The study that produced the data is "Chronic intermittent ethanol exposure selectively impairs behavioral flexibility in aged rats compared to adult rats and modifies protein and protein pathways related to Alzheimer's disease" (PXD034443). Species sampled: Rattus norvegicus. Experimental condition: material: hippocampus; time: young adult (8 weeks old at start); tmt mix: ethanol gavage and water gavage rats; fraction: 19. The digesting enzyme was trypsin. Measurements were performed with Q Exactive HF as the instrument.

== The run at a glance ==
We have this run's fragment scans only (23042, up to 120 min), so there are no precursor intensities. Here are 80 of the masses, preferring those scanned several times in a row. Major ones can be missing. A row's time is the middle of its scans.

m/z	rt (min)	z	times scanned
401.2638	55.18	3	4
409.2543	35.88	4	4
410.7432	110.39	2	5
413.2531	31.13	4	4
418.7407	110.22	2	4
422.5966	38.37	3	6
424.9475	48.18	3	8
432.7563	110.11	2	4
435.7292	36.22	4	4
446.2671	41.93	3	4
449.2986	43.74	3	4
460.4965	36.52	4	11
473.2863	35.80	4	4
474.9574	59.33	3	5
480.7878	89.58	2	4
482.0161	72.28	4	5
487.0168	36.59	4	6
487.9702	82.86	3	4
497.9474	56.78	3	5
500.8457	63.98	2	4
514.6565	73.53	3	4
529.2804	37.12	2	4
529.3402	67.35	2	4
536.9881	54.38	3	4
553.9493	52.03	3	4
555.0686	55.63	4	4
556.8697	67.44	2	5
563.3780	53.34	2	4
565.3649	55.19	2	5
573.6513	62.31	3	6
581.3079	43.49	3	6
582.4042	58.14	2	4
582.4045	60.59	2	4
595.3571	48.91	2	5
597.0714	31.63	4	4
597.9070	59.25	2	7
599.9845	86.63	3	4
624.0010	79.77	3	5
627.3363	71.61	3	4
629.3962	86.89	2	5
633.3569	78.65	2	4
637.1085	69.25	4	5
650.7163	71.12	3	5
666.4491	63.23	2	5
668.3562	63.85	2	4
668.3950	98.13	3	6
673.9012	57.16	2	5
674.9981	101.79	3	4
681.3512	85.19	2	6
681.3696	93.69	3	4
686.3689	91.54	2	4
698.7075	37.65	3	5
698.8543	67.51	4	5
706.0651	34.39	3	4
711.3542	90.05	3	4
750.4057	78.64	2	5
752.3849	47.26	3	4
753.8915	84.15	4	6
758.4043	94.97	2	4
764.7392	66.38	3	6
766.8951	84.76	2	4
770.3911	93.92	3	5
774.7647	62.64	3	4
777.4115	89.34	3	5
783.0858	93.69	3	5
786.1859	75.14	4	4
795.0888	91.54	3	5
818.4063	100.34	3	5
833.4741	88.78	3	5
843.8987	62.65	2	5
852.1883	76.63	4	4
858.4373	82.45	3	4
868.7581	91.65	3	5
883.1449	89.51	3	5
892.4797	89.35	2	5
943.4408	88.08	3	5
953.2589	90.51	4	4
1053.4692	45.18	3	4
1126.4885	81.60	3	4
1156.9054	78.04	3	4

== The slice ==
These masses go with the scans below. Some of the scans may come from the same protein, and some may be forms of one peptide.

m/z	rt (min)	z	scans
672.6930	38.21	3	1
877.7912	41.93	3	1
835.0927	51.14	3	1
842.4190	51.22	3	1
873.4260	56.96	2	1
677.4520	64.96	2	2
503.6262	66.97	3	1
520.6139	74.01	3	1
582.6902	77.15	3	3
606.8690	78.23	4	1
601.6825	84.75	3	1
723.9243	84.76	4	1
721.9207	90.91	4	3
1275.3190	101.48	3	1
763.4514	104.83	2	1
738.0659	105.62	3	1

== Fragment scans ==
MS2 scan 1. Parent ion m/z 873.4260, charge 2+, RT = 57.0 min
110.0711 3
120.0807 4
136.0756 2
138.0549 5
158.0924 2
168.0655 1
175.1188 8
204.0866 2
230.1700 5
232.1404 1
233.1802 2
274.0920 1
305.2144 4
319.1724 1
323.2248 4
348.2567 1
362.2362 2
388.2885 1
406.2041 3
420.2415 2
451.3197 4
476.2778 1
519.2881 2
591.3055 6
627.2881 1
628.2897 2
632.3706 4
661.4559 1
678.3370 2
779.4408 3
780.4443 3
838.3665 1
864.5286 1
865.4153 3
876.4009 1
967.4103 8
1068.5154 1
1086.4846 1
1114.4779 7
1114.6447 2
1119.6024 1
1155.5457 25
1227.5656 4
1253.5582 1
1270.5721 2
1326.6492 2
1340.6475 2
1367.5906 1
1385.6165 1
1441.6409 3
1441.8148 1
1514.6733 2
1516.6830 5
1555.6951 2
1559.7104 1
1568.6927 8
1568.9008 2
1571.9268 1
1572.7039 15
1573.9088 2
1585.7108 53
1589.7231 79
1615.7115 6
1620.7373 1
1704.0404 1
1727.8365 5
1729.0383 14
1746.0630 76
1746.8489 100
Top candidate: (tmtpro)-GNDSC(cam)EFLLSSGR (prob. 0.99)
Source protein: N-acetylneuraminate (7)9-O-acetyltransferase (Casd1, M0R6Q0)
Fragment matches: y1 +R = 175.1188 | y2 +G = 232.1404 | y3 +S = 319.1724 | y4 +S = 406.2041 | y5 +L = 519.2881 | y6 +L = 632.3706 | y7 +F = 779.4408 | y9 +C(cam)E = 1068.5154 | y10 +S = 1155.5457 | y11 +D = 1270.5721 | b1 +(tmtpro)-G = 362.2362 | b2 +N = 476.2778 | b3 +D = 591.3055 | b4 +S = 678.3370 | b5 +C(cam) = 838.3665 | b6 +E = 967.4103 | b7 +F = 1114.4779 | b8 +L = 1227.5656 | b9 +L = 1340.6475 | y1-NH3 = 158.0924 | y12-NH3 = 1367.5906 | a7 = 1086.4846 | imm F = 120.0807 | tag ion = 305.2144 | y7 M+1 = 780.4443

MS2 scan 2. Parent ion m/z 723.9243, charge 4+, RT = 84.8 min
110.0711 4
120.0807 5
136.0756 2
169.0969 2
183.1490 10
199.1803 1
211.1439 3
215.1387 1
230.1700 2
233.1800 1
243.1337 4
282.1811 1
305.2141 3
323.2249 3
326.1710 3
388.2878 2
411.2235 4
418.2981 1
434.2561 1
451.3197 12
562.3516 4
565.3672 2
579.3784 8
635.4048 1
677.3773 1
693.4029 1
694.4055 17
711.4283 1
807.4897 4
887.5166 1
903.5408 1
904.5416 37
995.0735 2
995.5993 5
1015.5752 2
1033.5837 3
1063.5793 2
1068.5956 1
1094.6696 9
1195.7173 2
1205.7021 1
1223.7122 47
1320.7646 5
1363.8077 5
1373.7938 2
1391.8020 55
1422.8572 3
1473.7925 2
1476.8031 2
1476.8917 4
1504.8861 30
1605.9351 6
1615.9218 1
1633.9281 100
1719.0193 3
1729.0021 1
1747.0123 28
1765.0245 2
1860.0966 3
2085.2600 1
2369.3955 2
Top candidate: (tmtpro)-EK(tmtpro)EVEPALELLEPIDQK(tmtpro) (prob. 0.99)
Source protein: Rab GDP dissociation inhibitor alpha (Gdi1, P50398)
Fragment matches: y1 +K(tmtpro) = 451.3197 | y2 +Q = 579.3784 | y3 +D = 694.4055 | y4 +I = 807.4897 | y5 +P = 904.5416 | y6 +E = 1033.5837 | b1 +(tmtpro)-E = 434.2561 | b3 +K(tmtpro)E = 995.5993 | b4 +V = 1094.6696 | b5 +E = 1223.7122 | b6 +P = 1320.7646 | b7 +A = 1391.8020 | b8 +L = 1504.8861 | b9 +E = 1633.9281 | b10 +L = 1747.0123 | b11 +L = 1860.0966 | b12++ +E = 995.0735 | y2-NH3 = 562.3516 | y3-NH3 = 677.3773 | y5-NH3 = 887.5166 | y6-H2O = 1015.5752 | b5-H2O = 1205.7021 | b7-H2O = 1373.7938 | b9-H2O = 1615.9218 | b10-H2O = 1729.0021 | a5 = 1195.7173 | a7 = 1363.8077 | a8 = 1476.8917 | a9 = 1605.9351 | a10 = 1719.0193 | internal PA = 169.0969 | internal PI-CO = 183.1490 | internal PI = 211.1439 | internal LE-CO = 215.1387 | internal LE = 243.1337 | internal PAL = 282.1811 | internal VEP = 326.1710 | internal EPAL = 411.2235 | tag ion = 305.2141

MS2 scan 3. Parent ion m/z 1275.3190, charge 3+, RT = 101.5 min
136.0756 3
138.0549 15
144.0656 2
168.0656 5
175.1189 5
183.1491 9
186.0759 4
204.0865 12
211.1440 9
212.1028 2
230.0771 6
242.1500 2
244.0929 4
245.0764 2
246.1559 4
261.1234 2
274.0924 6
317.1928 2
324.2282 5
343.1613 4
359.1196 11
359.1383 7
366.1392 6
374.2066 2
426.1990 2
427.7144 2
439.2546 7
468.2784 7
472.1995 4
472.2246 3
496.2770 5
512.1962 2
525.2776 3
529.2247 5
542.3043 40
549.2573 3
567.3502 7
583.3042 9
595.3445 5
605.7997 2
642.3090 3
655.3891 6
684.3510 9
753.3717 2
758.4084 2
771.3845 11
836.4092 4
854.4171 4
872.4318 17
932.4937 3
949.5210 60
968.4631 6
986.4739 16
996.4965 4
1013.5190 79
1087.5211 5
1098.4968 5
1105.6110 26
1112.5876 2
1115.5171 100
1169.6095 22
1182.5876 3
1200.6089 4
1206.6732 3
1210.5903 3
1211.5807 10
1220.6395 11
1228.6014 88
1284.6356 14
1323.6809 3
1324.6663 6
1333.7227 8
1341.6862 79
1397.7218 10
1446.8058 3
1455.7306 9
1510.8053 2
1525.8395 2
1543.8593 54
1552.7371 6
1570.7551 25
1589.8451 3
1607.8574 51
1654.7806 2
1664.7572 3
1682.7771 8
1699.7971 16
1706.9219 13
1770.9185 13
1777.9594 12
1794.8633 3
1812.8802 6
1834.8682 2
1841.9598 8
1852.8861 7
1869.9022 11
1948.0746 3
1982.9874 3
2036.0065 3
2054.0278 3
Top candidate: unidentified

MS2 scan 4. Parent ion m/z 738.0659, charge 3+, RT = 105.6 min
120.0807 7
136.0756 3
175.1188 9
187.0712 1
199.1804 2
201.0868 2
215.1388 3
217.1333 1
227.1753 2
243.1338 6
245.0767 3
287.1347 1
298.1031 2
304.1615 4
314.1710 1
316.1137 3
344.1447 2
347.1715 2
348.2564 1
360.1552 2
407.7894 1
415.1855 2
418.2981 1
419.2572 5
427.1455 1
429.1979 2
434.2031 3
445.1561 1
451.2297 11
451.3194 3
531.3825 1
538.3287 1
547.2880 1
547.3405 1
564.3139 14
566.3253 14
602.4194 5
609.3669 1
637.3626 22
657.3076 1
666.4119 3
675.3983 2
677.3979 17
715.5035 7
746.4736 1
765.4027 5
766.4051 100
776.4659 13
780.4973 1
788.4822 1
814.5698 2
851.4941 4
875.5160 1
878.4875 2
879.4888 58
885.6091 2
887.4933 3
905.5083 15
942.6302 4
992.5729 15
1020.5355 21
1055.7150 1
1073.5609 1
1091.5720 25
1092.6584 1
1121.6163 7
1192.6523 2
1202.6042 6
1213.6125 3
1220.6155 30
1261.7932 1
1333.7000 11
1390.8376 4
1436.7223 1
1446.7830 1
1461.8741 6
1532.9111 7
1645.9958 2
Top candidate: (tmtpro)-NFAEIIEADEVLLFER (prob. 0.99)
Source protein: Ras-related GTP-binding protein B (RragB, Q63487)
Fragment matches: y1 +R = 175.1188 | y2 +E = 304.1615 | y3 +F = 451.2297 | y4 +L = 564.3139 | y5 +L = 677.3979 | y6 +V = 776.4659 | y7 +E = 905.5083 | y8 +D = 1020.5355 | y9 +A = 1091.5720 | y10 +E = 1220.6155 | y11 +I = 1333.7000 | y12 +I = 1446.7830 | b1 +(tmtpro)-N = 419.2572 | b2 +F = 566.3253 | b3 +A = 637.3626 | b4 +E = 766.4051 | b5 +I = 879.4888 | b6 +I = 992.5729 | b7 +E = 1121.6163 | b8 +A = 1192.6523 | b10 +DE = 1436.7223 | y2-NH3 = 287.1347 | y3-NH3 = 434.2031 | y4-NH3 = 547.2880 | y7-H2O = 887.4933 | y9-H2O = 1073.5609 | y10-H2O = 1202.6042 | a2 = 538.3287 | a3 = 609.3669 | a5 = 851.4941 | internal AD = 187.0712 | internal II-CO = 199.1804 | internal AE = 201.0868 | internal EI-CO = 215.1388 | internal II = 227.1753 | internal EI = 243.1338 | internal DE = 245.0767 | internal EAD-H2O = 298.1031 | internal AEI = 314.1710 | internal EAD = 316.1137 | internal DEV = 344.1447 | internal ADEV = 415.1855 | internal IEAD = 429.1979 | internal EADE = 445.1561 | imm F = 120.0807

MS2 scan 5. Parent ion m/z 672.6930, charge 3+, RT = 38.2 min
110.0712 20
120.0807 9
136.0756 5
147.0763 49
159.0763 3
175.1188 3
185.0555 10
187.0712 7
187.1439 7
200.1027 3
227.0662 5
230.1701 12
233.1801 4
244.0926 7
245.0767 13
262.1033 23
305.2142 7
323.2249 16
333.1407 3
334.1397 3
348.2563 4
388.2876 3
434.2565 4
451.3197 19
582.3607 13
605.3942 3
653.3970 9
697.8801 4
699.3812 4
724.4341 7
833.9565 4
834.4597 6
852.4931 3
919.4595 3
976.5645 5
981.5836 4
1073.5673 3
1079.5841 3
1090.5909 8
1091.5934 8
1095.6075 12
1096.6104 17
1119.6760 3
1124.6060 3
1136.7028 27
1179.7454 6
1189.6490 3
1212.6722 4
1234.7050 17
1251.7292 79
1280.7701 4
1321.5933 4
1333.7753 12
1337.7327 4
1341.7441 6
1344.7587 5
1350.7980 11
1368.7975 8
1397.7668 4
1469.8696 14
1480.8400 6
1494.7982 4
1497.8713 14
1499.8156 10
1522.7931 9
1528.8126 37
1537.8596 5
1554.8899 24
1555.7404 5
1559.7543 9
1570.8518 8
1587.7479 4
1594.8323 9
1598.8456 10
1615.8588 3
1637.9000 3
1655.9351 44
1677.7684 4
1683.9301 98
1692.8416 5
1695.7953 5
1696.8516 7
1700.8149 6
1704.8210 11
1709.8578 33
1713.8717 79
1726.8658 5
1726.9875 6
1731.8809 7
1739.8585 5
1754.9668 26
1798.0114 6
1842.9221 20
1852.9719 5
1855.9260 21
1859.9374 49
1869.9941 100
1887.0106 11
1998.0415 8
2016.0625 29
Top candidate: (tmtpro)-R(cit)K(tmtpro)QNDVFGEADQ (prob. 0.95)
Source protein: Rab GDP dissociation inhibitor alpha (Gdi1, P50398)
Fragment matches: y1 +Q = 147.0763 | y2 +D = 262.1033 | y3 +A = 333.1407 | b4 = 1136.7028 | b5 +D = 1251.7292 | b6 +V = 1350.7980 | b7 +F = 1497.8713 | b8 +G = 1554.8899 | b9 +E = 1683.9301 | b10 +A = 1754.9668 | b11 +D = 1869.9941 | y2-H2O = 244.0926 | y2-NH3 = 245.0767 | b4-NH3 = 1119.6760 | b5-NH3 = 1234.7050 | b6-NH3 = 1333.7753 | b7-NH3 = 1480.8400 | b8-NH3 = 1537.8596 | b9-NH3++ = 833.9565 | b11-NH3 = 1852.9719 | a7 = 1469.8696 | a9 = 1655.9351 | p = 2016.0625 | internal GE-CO = 159.0763 | internal GE = 187.0712 | internal FGE = 334.1397 | imm F = 120.0807 | tag ion = 305.2142 | b9-NH3++ M+1 = 834.4597

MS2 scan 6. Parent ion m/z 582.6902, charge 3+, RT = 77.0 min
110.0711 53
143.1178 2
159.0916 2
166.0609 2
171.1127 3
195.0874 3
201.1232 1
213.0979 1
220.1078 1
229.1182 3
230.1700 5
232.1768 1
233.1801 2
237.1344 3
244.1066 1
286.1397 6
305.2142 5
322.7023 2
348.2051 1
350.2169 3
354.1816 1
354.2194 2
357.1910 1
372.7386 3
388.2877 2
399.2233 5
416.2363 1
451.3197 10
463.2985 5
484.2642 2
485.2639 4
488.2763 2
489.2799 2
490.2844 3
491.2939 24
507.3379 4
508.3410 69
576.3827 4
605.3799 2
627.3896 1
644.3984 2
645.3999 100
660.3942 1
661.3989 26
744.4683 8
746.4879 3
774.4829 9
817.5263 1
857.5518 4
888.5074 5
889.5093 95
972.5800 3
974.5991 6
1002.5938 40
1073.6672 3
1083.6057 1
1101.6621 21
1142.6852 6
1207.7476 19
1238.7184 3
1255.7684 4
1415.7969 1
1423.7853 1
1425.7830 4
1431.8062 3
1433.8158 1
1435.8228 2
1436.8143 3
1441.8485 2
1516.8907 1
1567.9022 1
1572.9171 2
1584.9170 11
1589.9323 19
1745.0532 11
Top candidate: (tmtpro)-WIGLDLVHGK(tmtpro) (prob. 0.99)
Source protein: T-complex protein 1 subunit alpha (Tcp1, P28480)
Fragment matches: y1 +K(tmtpro) = 451.3197 | y2 +G = 508.3410 | y3 +H = 645.3999 | y4 +V = 744.4683 | y4++ = 372.7386 | y5 +L = 857.5518 | y6 +D = 972.5800 | y8 +GL = 1142.6852 | y9 +I = 1255.7684 | b1 +(tmtpro)-W = 491.2939 | b3 +IG = 661.3989 | b4 +L = 774.4829 | b5 +D = 889.5093 | b6 +L = 1002.5938 | b7 +V = 1101.6621 | b8 +H = 1238.7184 | y3-H2O = 627.3896 | a1 = 463.2985 | a2 = 576.3827 | a4 = 746.4879 | a6 = 974.5991 | a7 = 1073.6672 | internal IG-CO = 143.1178 | internal IG = 171.1127 | internal HG = 195.0874 | internal LD-CO = 201.1232 | internal LD = 229.1182 | internal VH = 237.1344 | internal GLD = 286.1397 | internal LVH = 350.2169 | internal IGLD = 399.2233 | imm H = 110.0711 | imm W = 159.0916 | tag ion = 305.2142

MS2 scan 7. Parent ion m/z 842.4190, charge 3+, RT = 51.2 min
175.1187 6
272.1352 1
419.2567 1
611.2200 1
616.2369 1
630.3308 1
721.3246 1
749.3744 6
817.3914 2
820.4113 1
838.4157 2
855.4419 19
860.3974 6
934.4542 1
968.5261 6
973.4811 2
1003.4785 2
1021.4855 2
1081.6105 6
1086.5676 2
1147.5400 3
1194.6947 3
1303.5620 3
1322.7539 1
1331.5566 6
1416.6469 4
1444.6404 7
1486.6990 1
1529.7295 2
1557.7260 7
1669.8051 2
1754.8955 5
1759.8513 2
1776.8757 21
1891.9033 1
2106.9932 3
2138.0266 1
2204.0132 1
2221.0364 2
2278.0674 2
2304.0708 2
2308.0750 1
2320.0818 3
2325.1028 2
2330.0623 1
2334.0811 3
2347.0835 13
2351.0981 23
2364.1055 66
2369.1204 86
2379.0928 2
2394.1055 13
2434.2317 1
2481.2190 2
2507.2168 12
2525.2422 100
Top candidate: unidentified

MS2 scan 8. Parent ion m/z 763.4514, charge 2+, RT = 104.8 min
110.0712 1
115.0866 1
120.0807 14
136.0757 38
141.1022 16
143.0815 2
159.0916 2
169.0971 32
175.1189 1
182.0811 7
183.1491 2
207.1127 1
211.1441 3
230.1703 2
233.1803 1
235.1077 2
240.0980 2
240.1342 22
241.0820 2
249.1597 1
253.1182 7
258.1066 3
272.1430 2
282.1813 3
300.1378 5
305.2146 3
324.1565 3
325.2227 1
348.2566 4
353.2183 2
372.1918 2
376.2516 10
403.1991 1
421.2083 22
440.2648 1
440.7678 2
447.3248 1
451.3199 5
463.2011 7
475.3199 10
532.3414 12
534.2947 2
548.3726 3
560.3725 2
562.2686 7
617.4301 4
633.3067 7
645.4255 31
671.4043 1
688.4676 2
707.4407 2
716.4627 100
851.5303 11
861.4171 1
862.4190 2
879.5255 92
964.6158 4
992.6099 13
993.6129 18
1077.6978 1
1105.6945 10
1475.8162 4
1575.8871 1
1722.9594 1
Top candidate: (tmtpro)-AVGLAYILPAAY (prob. 0.99)
Source protein: COX15 homolog, cytochrome c oxidase assembly protein (Yeast), isoform CRA_a (Cox15, A6JHD6)
Fragment matches: y1 +Y = 182.0811 | y2 +A = 253.1182 | y3 +A = 324.1565 | y4 +P = 421.2083 | y5 +L = 534.2947 | b1 +(tmtpro)-A = 376.2516 | b2 +V = 475.3199 | b3 +G = 532.3414 | b4 +L = 645.4255 | b5 +A = 716.4627 | b6 +Y = 879.5255 | b7 +I = 992.6099 | b8 +L = 1105.6945 | y2-H2O = 235.1077 | y4-H2O = 403.1991 | a1 = 348.2566 | a2 = 447.3248 | a4 = 617.4301 | a5 = 688.4676 | a6 = 851.5303 | a7 = 964.6158 | a8 = 1077.6978 | internal AA-CO = 115.0866 | internal PA-CO = 141.1022 | internal AA = 143.0815 | internal PA = 169.0971 | internal LP-CO = 183.1491 | internal LP = 211.1441 | internal PAA = 240.1342 | internal LPA = 282.1813 | internal LPAA = 353.2183 | imm Y = 136.0757 | tag ion = 305.2146

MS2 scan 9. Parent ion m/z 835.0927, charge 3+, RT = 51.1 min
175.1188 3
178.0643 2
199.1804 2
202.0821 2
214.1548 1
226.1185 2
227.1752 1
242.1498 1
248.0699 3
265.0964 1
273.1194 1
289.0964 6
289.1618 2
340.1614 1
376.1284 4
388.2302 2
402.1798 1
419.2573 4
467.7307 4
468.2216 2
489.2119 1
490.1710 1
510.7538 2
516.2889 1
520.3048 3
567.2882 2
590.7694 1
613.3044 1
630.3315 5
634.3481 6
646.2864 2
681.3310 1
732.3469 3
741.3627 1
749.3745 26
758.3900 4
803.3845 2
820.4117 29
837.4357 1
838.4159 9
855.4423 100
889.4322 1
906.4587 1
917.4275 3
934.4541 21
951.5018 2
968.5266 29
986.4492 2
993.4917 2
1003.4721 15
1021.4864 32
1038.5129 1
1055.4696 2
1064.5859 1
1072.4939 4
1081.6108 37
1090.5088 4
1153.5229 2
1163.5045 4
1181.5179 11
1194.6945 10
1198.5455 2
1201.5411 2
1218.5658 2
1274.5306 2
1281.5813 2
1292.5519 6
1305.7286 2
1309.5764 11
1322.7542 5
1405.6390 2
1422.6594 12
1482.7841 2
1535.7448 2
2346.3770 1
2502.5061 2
Top candidate: (tmtpro)-NTNDANSC(cam)QIIIPQNQVNR (prob. 0.99)
Source protein: Rab GDP dissociation inhibitor alpha (Gdi1, P50398) (or a close relative)
Fragment matches: y1 +R = 175.1188 | y2 +N = 289.1618 | y3 +V = 388.2302 | y4 +Q = 516.2889 | y5 +N = 630.3315 | y6 +Q = 758.3900 | y7 +P = 855.4423 | y8 +I = 968.5266 | y9 +I = 1081.6108 | y10 +I = 1194.6945 | y11 +Q = 1322.7542 | y12 +C(cam) = 1482.7841 | b1 +(tmtpro)-N = 419.2573 | b2 +T = 520.3048 | b3 +N = 634.3481 | b4 +D = 749.3745 | b5 +A = 820.4117 | b6 +N = 934.4541 | b7 +S = 1021.4864 | b8 +C(cam) = 1181.5179 | b9 +Q = 1309.5764 | b10 +I = 1422.6594 | b11 +I = 1535.7448 | y5-NH3 = 613.3044 | y6-NH3 = 741.3627 | y7-NH3 = 838.4159 | y8-NH3 = 951.5018 | y9-NH3 = 1064.5859 | y11-NH3 = 1305.7286 | b4-NH3 = 732.3469 | b5-NH3 = 803.3845 | b6-NH3 = 917.4275 | b7-H2O = 1003.4721 | b8-H2O = 1163.5045 | b9-NH3 = 1292.5519 | b10-NH3 = 1405.6390 | a6 = 906.4587 | a7 = 993.4917 | a8 = 1153.5229 | a9 = 1281.5813 | internal II-CO = 199.1804 | internal NS = 202.0821 | internal QI-CO = 214.1548 | internal PQ = 226.1185 | internal II = 227.1752 | internal QI = 242.1498 | internal SC(cam) = 248.0699 | internal ANS = 273.1194 | internal C(cam)Q = 289.0964 | internal PQN = 340.1614 | internal SC(cam)Q = 376.1284 | internal C(cam)QI = 402.1798 | internal PQNQ = 468.2216 | internal SC(cam)QI = 489.2119 | internal NSC(cam)Q = 490.1710 | internal PQNQV = 567.2882 | internal PQNQVN = 681.3310

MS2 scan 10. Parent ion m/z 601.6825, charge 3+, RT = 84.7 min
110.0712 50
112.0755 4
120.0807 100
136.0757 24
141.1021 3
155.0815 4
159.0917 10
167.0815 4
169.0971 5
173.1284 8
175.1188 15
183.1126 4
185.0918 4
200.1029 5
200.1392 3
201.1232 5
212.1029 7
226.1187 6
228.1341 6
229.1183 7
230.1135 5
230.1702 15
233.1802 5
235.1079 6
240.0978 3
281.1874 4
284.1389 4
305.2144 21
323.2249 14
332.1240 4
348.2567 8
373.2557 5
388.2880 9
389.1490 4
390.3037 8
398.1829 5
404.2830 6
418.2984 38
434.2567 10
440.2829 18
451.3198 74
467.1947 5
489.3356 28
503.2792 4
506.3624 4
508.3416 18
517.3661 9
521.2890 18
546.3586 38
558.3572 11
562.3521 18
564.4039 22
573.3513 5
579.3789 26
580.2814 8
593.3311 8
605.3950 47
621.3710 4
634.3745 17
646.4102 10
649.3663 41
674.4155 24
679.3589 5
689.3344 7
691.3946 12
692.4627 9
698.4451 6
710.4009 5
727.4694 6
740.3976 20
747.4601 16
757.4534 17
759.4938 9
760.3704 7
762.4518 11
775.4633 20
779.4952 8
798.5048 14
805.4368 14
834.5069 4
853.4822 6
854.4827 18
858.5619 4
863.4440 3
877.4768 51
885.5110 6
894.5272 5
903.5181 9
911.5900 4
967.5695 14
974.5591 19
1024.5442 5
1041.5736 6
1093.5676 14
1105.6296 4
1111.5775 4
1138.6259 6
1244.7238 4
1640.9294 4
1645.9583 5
Top candidate: (tmtpro)-IAC(cam)LDFSLQK(tmtpro) (prob. 0.99)
Source protein: T-complex protein 1 subunit alpha (Tcp1, P28480)
Fragment matches: y1 +K(tmtpro) = 451.3198 | y2 +Q = 579.3789 | y3 +L = 692.4627 | y4 +S = 779.4952 | b1 +(tmtpro)-I = 418.2984 | b2 +A = 489.3356 | b3 +C(cam) = 649.3663 | b4 +L = 762.4518 | b5 +D = 877.4768 | b6 +F = 1024.5442 | b7 +S = 1111.5775 | y2-NH3 = 562.3521 | b7-H2O = 1093.5676 | a1 = 390.3037 | a3 = 621.3710 | internal C(cam)LD = 389.1490 | imm F = 120.0807 | tag ion = 305.2144

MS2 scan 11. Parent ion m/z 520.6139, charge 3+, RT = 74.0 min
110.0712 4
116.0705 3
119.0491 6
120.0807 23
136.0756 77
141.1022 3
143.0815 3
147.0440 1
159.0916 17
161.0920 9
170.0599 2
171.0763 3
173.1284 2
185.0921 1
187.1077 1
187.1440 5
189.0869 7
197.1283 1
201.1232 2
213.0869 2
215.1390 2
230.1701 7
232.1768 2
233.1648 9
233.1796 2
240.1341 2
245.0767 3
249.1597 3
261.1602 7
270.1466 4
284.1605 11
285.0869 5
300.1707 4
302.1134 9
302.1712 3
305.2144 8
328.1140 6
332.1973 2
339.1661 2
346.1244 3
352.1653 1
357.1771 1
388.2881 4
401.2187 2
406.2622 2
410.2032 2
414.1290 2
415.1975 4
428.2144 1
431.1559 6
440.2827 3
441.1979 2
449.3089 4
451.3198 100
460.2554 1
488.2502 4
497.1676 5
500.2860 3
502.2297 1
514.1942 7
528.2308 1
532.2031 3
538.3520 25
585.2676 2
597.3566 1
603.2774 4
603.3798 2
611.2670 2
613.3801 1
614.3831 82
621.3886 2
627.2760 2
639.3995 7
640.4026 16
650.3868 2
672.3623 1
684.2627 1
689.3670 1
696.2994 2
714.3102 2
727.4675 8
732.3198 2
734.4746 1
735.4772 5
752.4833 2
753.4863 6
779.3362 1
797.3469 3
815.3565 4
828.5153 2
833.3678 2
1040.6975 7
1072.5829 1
Top candidate: TSIWDETLYK(tmtpro) (prob. 0.99)
Source protein: Ras-related GTP-binding protein B (RragB, Q63487) (or a close relative)
Fragment matches: y1 +K(tmtpro) = 451.3198 | y2 +Y = 614.3831 | y3 +L = 727.4675 | y4 +T = 828.5153 | y6 +DE = 1072.5829 | b2 +TS = 189.0869 | b3 +I = 302.1712 | b4 +W = 488.2502 | b5 +D = 603.2774 | b6 +E = 732.3198 | b7 +T = 833.3678 | y2-NH3 = 597.3566 | b2-H2O = 171.0763 | b3-H2O = 284.1605 | b5-H2O = 585.2676 | b6-H2O = 714.3102 | b7-H2O = 815.3565 | a2 = 161.0920 | a4 = 460.2554 | internal SI-CO = 173.1284 | internal TL-CO = 187.1440 | internal TL-H2O = 197.1283 | internal SI = 201.1232 | internal TL = 215.1390 | internal DE = 245.0767 | internal IW = 300.1707 | internal WD = 302.1134 | internal DET-H2O = 328.1140 | internal DET = 346.1244 | internal IWD = 415.1975 | internal WDE = 431.1559 | internal SIWD = 502.2297 | internal WDET = 532.2031 | imm Y = 136.0756 | imm W = 159.0916 | tag ion = 305.2144

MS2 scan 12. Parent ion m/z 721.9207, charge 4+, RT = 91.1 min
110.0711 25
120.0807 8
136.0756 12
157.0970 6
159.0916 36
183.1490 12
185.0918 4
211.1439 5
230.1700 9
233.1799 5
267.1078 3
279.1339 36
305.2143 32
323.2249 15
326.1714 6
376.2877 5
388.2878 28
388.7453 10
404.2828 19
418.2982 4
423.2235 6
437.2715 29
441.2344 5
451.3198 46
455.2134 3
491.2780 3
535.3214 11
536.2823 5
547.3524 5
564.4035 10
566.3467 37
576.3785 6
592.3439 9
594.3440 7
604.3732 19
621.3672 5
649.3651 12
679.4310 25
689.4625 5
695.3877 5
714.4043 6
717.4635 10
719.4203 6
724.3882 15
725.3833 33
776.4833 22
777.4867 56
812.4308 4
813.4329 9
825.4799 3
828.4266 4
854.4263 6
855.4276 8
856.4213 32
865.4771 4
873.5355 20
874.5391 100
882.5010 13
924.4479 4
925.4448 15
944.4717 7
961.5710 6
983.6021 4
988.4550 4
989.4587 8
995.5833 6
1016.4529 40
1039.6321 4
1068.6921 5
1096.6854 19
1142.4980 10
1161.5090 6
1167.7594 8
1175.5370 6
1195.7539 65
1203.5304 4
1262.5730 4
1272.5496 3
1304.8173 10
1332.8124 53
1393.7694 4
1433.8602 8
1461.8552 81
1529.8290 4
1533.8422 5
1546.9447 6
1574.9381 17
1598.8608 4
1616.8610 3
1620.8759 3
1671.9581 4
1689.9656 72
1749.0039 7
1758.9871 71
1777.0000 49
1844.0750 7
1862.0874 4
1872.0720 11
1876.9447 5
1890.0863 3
Top candidate: not identified

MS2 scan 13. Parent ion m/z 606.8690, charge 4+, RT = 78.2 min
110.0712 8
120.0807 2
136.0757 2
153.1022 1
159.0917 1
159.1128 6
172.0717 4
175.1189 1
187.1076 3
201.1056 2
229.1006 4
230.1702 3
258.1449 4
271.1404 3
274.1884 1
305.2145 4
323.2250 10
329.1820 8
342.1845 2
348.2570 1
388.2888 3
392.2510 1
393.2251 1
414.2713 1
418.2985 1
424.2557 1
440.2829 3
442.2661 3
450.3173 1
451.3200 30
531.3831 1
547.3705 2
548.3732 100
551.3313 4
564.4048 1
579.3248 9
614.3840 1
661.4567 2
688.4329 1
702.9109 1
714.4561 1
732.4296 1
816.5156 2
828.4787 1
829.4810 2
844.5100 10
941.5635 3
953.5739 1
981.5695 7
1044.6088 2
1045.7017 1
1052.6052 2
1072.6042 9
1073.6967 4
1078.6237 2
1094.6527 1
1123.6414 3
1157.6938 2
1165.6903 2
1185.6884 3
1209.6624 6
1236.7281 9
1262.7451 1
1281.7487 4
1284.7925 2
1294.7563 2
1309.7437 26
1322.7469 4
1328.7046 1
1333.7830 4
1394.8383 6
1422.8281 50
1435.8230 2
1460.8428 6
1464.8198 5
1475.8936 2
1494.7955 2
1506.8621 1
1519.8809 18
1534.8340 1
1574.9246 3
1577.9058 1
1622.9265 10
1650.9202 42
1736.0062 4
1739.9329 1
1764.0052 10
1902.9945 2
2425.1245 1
Top candidate: (tmtpro)-SVAAIHPSLEIPMLIPK(tmtpro) (prob. 0.99)
Source protein: Phosphoribosyl pyrophosphate synthase-associated protein 2 (Prpsap2, O08618)
Fragment matches: y1 +K(tmtpro) = 451.3200 | y2 +P = 548.3732 | y3 +I = 661.4567 | b1 +(tmtpro)-S = 392.2510 | b6++ = 442.2661 | b10 = 1309.7437 | b11 +I = 1422.8281 | b12 +P = 1519.8809 | b13 +M = 1650.9202 | b14 +L = 1764.0052 | b11-H2O++ = 702.9109 | a10 = 1281.7487 | a11 = 1394.8383 | a13 = 1622.9265 | a14 = 1736.0062 | internal PM-CO = 201.1056 | internal PM = 229.1006 | internal IPM = 342.1845 | internal AAIH = 393.2251 | imm H = 110.0712 | tag ion = 305.2145

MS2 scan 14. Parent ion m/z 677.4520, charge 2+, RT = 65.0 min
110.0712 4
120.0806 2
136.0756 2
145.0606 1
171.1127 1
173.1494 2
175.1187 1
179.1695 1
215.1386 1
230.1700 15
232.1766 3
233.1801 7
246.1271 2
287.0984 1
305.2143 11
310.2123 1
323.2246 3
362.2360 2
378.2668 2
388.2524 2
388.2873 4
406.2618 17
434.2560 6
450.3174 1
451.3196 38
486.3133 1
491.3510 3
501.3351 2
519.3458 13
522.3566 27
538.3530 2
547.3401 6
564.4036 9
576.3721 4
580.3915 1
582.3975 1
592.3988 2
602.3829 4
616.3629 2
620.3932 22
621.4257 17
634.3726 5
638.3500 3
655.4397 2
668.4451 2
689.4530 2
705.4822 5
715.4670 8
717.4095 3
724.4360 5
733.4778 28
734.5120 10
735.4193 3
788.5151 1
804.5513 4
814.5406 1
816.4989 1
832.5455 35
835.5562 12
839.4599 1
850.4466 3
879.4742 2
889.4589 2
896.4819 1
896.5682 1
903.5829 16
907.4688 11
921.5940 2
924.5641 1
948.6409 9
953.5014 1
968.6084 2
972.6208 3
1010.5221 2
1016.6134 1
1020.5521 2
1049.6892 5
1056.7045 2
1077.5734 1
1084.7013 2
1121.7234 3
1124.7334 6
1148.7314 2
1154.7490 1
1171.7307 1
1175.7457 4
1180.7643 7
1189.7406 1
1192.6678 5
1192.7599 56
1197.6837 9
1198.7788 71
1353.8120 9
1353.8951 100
Top candidate: (tmtpro)-TLTLVAK(tmtpro) (prob. 0.99)
Source protein: Ras GTPase-activating protein 1 (Rasa1, P50904)
Fragment matches: y1 +K(tmtpro) = 451.3196 | y2 +A = 522.3566 | y3 +V = 621.4257 | y4 +L = 734.5120 | y5 +T = 835.5562 | y6 +L = 948.6409 | b1 +(tmtpro)-T = 406.2618 | b2 +L = 519.3458 | b3 +T = 620.3932 | b4 +L = 733.4778 | b5 +V = 832.5455 | b6 +A = 903.5829 | b2-H2O = 501.3351 | b3-H2O = 602.3829 | b4-H2O = 715.4670 | b5-H2O = 814.5406 | a1 = 378.2668 | a2 = 491.3510 | a3 = 592.3988 | a4 = 705.4822 | a5 = 804.5513 | p-H2O++ = 668.4451 | p = 1353.8951 | tag ion = 305.2143

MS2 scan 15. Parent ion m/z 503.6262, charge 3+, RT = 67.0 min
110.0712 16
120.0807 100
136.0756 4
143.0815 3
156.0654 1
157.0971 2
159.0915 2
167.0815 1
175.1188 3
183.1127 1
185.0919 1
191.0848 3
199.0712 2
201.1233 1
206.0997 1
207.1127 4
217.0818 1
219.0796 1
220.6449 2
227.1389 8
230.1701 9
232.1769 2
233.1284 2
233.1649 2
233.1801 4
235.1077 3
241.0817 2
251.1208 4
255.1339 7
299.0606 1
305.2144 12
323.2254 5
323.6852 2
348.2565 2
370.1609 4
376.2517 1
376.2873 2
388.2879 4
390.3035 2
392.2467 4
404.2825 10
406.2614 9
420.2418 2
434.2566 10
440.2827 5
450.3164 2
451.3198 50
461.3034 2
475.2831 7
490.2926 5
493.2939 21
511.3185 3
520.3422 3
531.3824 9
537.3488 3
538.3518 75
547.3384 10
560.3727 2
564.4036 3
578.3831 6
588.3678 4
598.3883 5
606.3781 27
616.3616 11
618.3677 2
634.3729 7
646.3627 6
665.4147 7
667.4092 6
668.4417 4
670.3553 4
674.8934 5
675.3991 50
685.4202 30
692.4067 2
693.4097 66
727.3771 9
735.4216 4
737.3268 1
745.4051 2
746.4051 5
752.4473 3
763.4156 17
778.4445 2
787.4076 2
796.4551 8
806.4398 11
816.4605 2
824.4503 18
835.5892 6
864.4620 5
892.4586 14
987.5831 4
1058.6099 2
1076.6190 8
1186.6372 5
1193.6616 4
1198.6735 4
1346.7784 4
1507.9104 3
Top candidate: (tmtpro)-TSLSMFSK(tmtpro) (prob. 0.99)
Source protein: Sorting nexin-2 (Snx2, F7ENB2)
Fragment matches: y1 +K(tmtpro) = 451.3198 | y2 +S = 538.3518 | y3 +F = 685.4202 | y4 +M = 816.4605 | b1 +(tmtpro)-T = 406.2614 | b2 +S = 493.2939 | b3 +L = 606.3781 | b4 +S = 693.4097 | b5 +M = 824.4503 | y2-H2O = 520.3422 | y3-H2O = 667.4092 | b2-H2O = 475.2831 | b3-H2O = 588.3678 | b4-H2O = 675.3991 | b5-H2O = 806.4398 | a3 = 578.3831 | a4 = 665.4147 | a5 = 796.4551 | internal SL-H2O = 183.1127 | internal SM-CO = 191.0848 | internal SL = 201.1233 | internal FS-CO = 207.1127 | internal SM = 219.0796 | internal FS = 235.1077 | imm F = 120.0807 | tag ion = 305.2144

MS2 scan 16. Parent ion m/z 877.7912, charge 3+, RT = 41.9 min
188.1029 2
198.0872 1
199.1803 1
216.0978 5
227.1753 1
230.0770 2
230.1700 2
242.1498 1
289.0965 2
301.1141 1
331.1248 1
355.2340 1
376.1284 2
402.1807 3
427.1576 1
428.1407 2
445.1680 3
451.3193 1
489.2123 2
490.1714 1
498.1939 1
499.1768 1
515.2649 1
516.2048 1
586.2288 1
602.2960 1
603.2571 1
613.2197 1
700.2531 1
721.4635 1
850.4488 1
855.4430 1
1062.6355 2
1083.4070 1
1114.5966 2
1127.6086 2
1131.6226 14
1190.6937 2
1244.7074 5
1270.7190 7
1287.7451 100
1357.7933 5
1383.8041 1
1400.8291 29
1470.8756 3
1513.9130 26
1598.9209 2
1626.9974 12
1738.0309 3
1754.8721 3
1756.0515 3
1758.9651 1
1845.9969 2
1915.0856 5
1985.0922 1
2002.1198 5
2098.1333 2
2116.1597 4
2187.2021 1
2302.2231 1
Top candidate: NTNDANSC(cam)QIIIPQNQVNRK(tmtpro) (prob. 0.99)
Source protein: Rab GDP dissociation inhibitor alpha (Gdi1, P50398) (or a close relative)
Fragment matches: y1 +K(tmtpro) = 451.3193 | y3 +NR = 721.4635 | y6 +NQV = 1062.6355 | y7 +Q = 1190.6937 | y8 +P = 1287.7451 | y9 +I = 1400.8291 | y10 +I = 1513.9130 | y11 +I = 1626.9974 | y13 +C(cam)Q = 1915.0856 | y14 +S = 2002.1198 | y15 +N = 2116.1597 | y16 +A = 2187.2021 | y17 +D = 2302.2231 | b2 +NT = 216.0978 | b4 +ND = 445.1680 | b5 +A = 516.2048 | y8-NH3 = 1270.7190 | y9-NH3 = 1383.8041 | y12-NH3 = 1738.0309 | y14-NH3 = 1985.0922 | y15-H2O = 2098.1333 | b2-H2O = 198.0872 | b4-H2O = 427.1576 | b4-NH3 = 428.1407 | b5-H2O = 498.1939 | b5-NH3 = 499.1768 | b6-NH3 = 613.2197 | b7-NH3 = 700.2531 | a2 = 188.1029 | internal II-CO = 199.1803 | internal II = 227.1753 | internal ND = 230.0770 | internal QI = 242.1498 | internal C(cam)Q = 289.0965 | internal NDA = 301.1141 | internal TND = 331.1248 | internal QII = 355.2340 | internal SC(cam)Q = 376.1284 | internal C(cam)QI = 402.1807 | internal SC(cam)QI = 489.2123 | internal NSC(cam)Q = 490.1714 | internal C(cam)QII = 515.2649

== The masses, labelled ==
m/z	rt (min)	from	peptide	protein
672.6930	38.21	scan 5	(tmtpro)-R(cit)K(tmtpro)QNDVFGEADQ	Gdi1
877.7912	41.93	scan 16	NTNDANSC(cam)QIIIPQNQVNRK(tmtpro)	Gdi1 (or a close relative)
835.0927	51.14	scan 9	(tmtpro)-NTNDANSC(cam)QIIIPQNQVNR	Gdi1 (or a close relative)
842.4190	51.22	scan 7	unlabelled	-
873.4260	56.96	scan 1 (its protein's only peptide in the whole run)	(tmtpro)-GNDSC(cam)EFLLSSGR	Casd1 (rests on one peptide)
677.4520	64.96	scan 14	(tmtpro)-TLTLVAK(tmtpro)	Rasa1
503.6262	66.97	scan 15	(tmtpro)-TSLSMFSK(tmtpro)	Snx2
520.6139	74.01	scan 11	TSIWDETLYK(tmtpro)	RragB (or a close relative)
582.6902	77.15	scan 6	(tmtpro)-WIGLDLVHGK(tmtpro)	Tcp1
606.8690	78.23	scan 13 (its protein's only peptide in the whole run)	(tmtpro)-SVAAIHPSLEIPMLIPK(tmtpro)	Prpsap2 (rests on one peptide)
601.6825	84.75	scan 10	(tmtpro)-IAC(cam)LDFSLQK(tmtpro)	Tcp1
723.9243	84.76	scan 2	(tmtpro)-EK(tmtpro)EVEPALELLEPIDQK(tmtpro)	Gdi1
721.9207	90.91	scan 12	unlabelled	-
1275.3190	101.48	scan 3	unlabelled	-
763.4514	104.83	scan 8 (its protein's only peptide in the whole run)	(tmtpro)-AVGLAYILPAAY	Cox15 (rests on one peptide)
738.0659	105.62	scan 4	(tmtpro)-NFAEIIEADEVLLFER	RragB

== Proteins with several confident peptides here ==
- Scans 2, 5, 9 and 16: 4 peptides of Rab GDP dissociation inhibitor alpha (Gdi1, P50398). These scans cover residues 310-329, 363-379 and 436-447 of its 447 residues. 2 of the peptides could also come from a close relative.
- Scans 4 and 11: 2 peptides of Ras-related GTP-binding protein B (RragB, Q63487). These scans cover residues 223-232 and 254-269 of its 374 residues. 1 of the peptides could also come from a close relative.
- Scans 6 and 10: 2 peptides of T-complex protein 1 subunit alpha (Tcp1, P28480). These scans cover residues 234-243 and 485-494 of its 556 residues.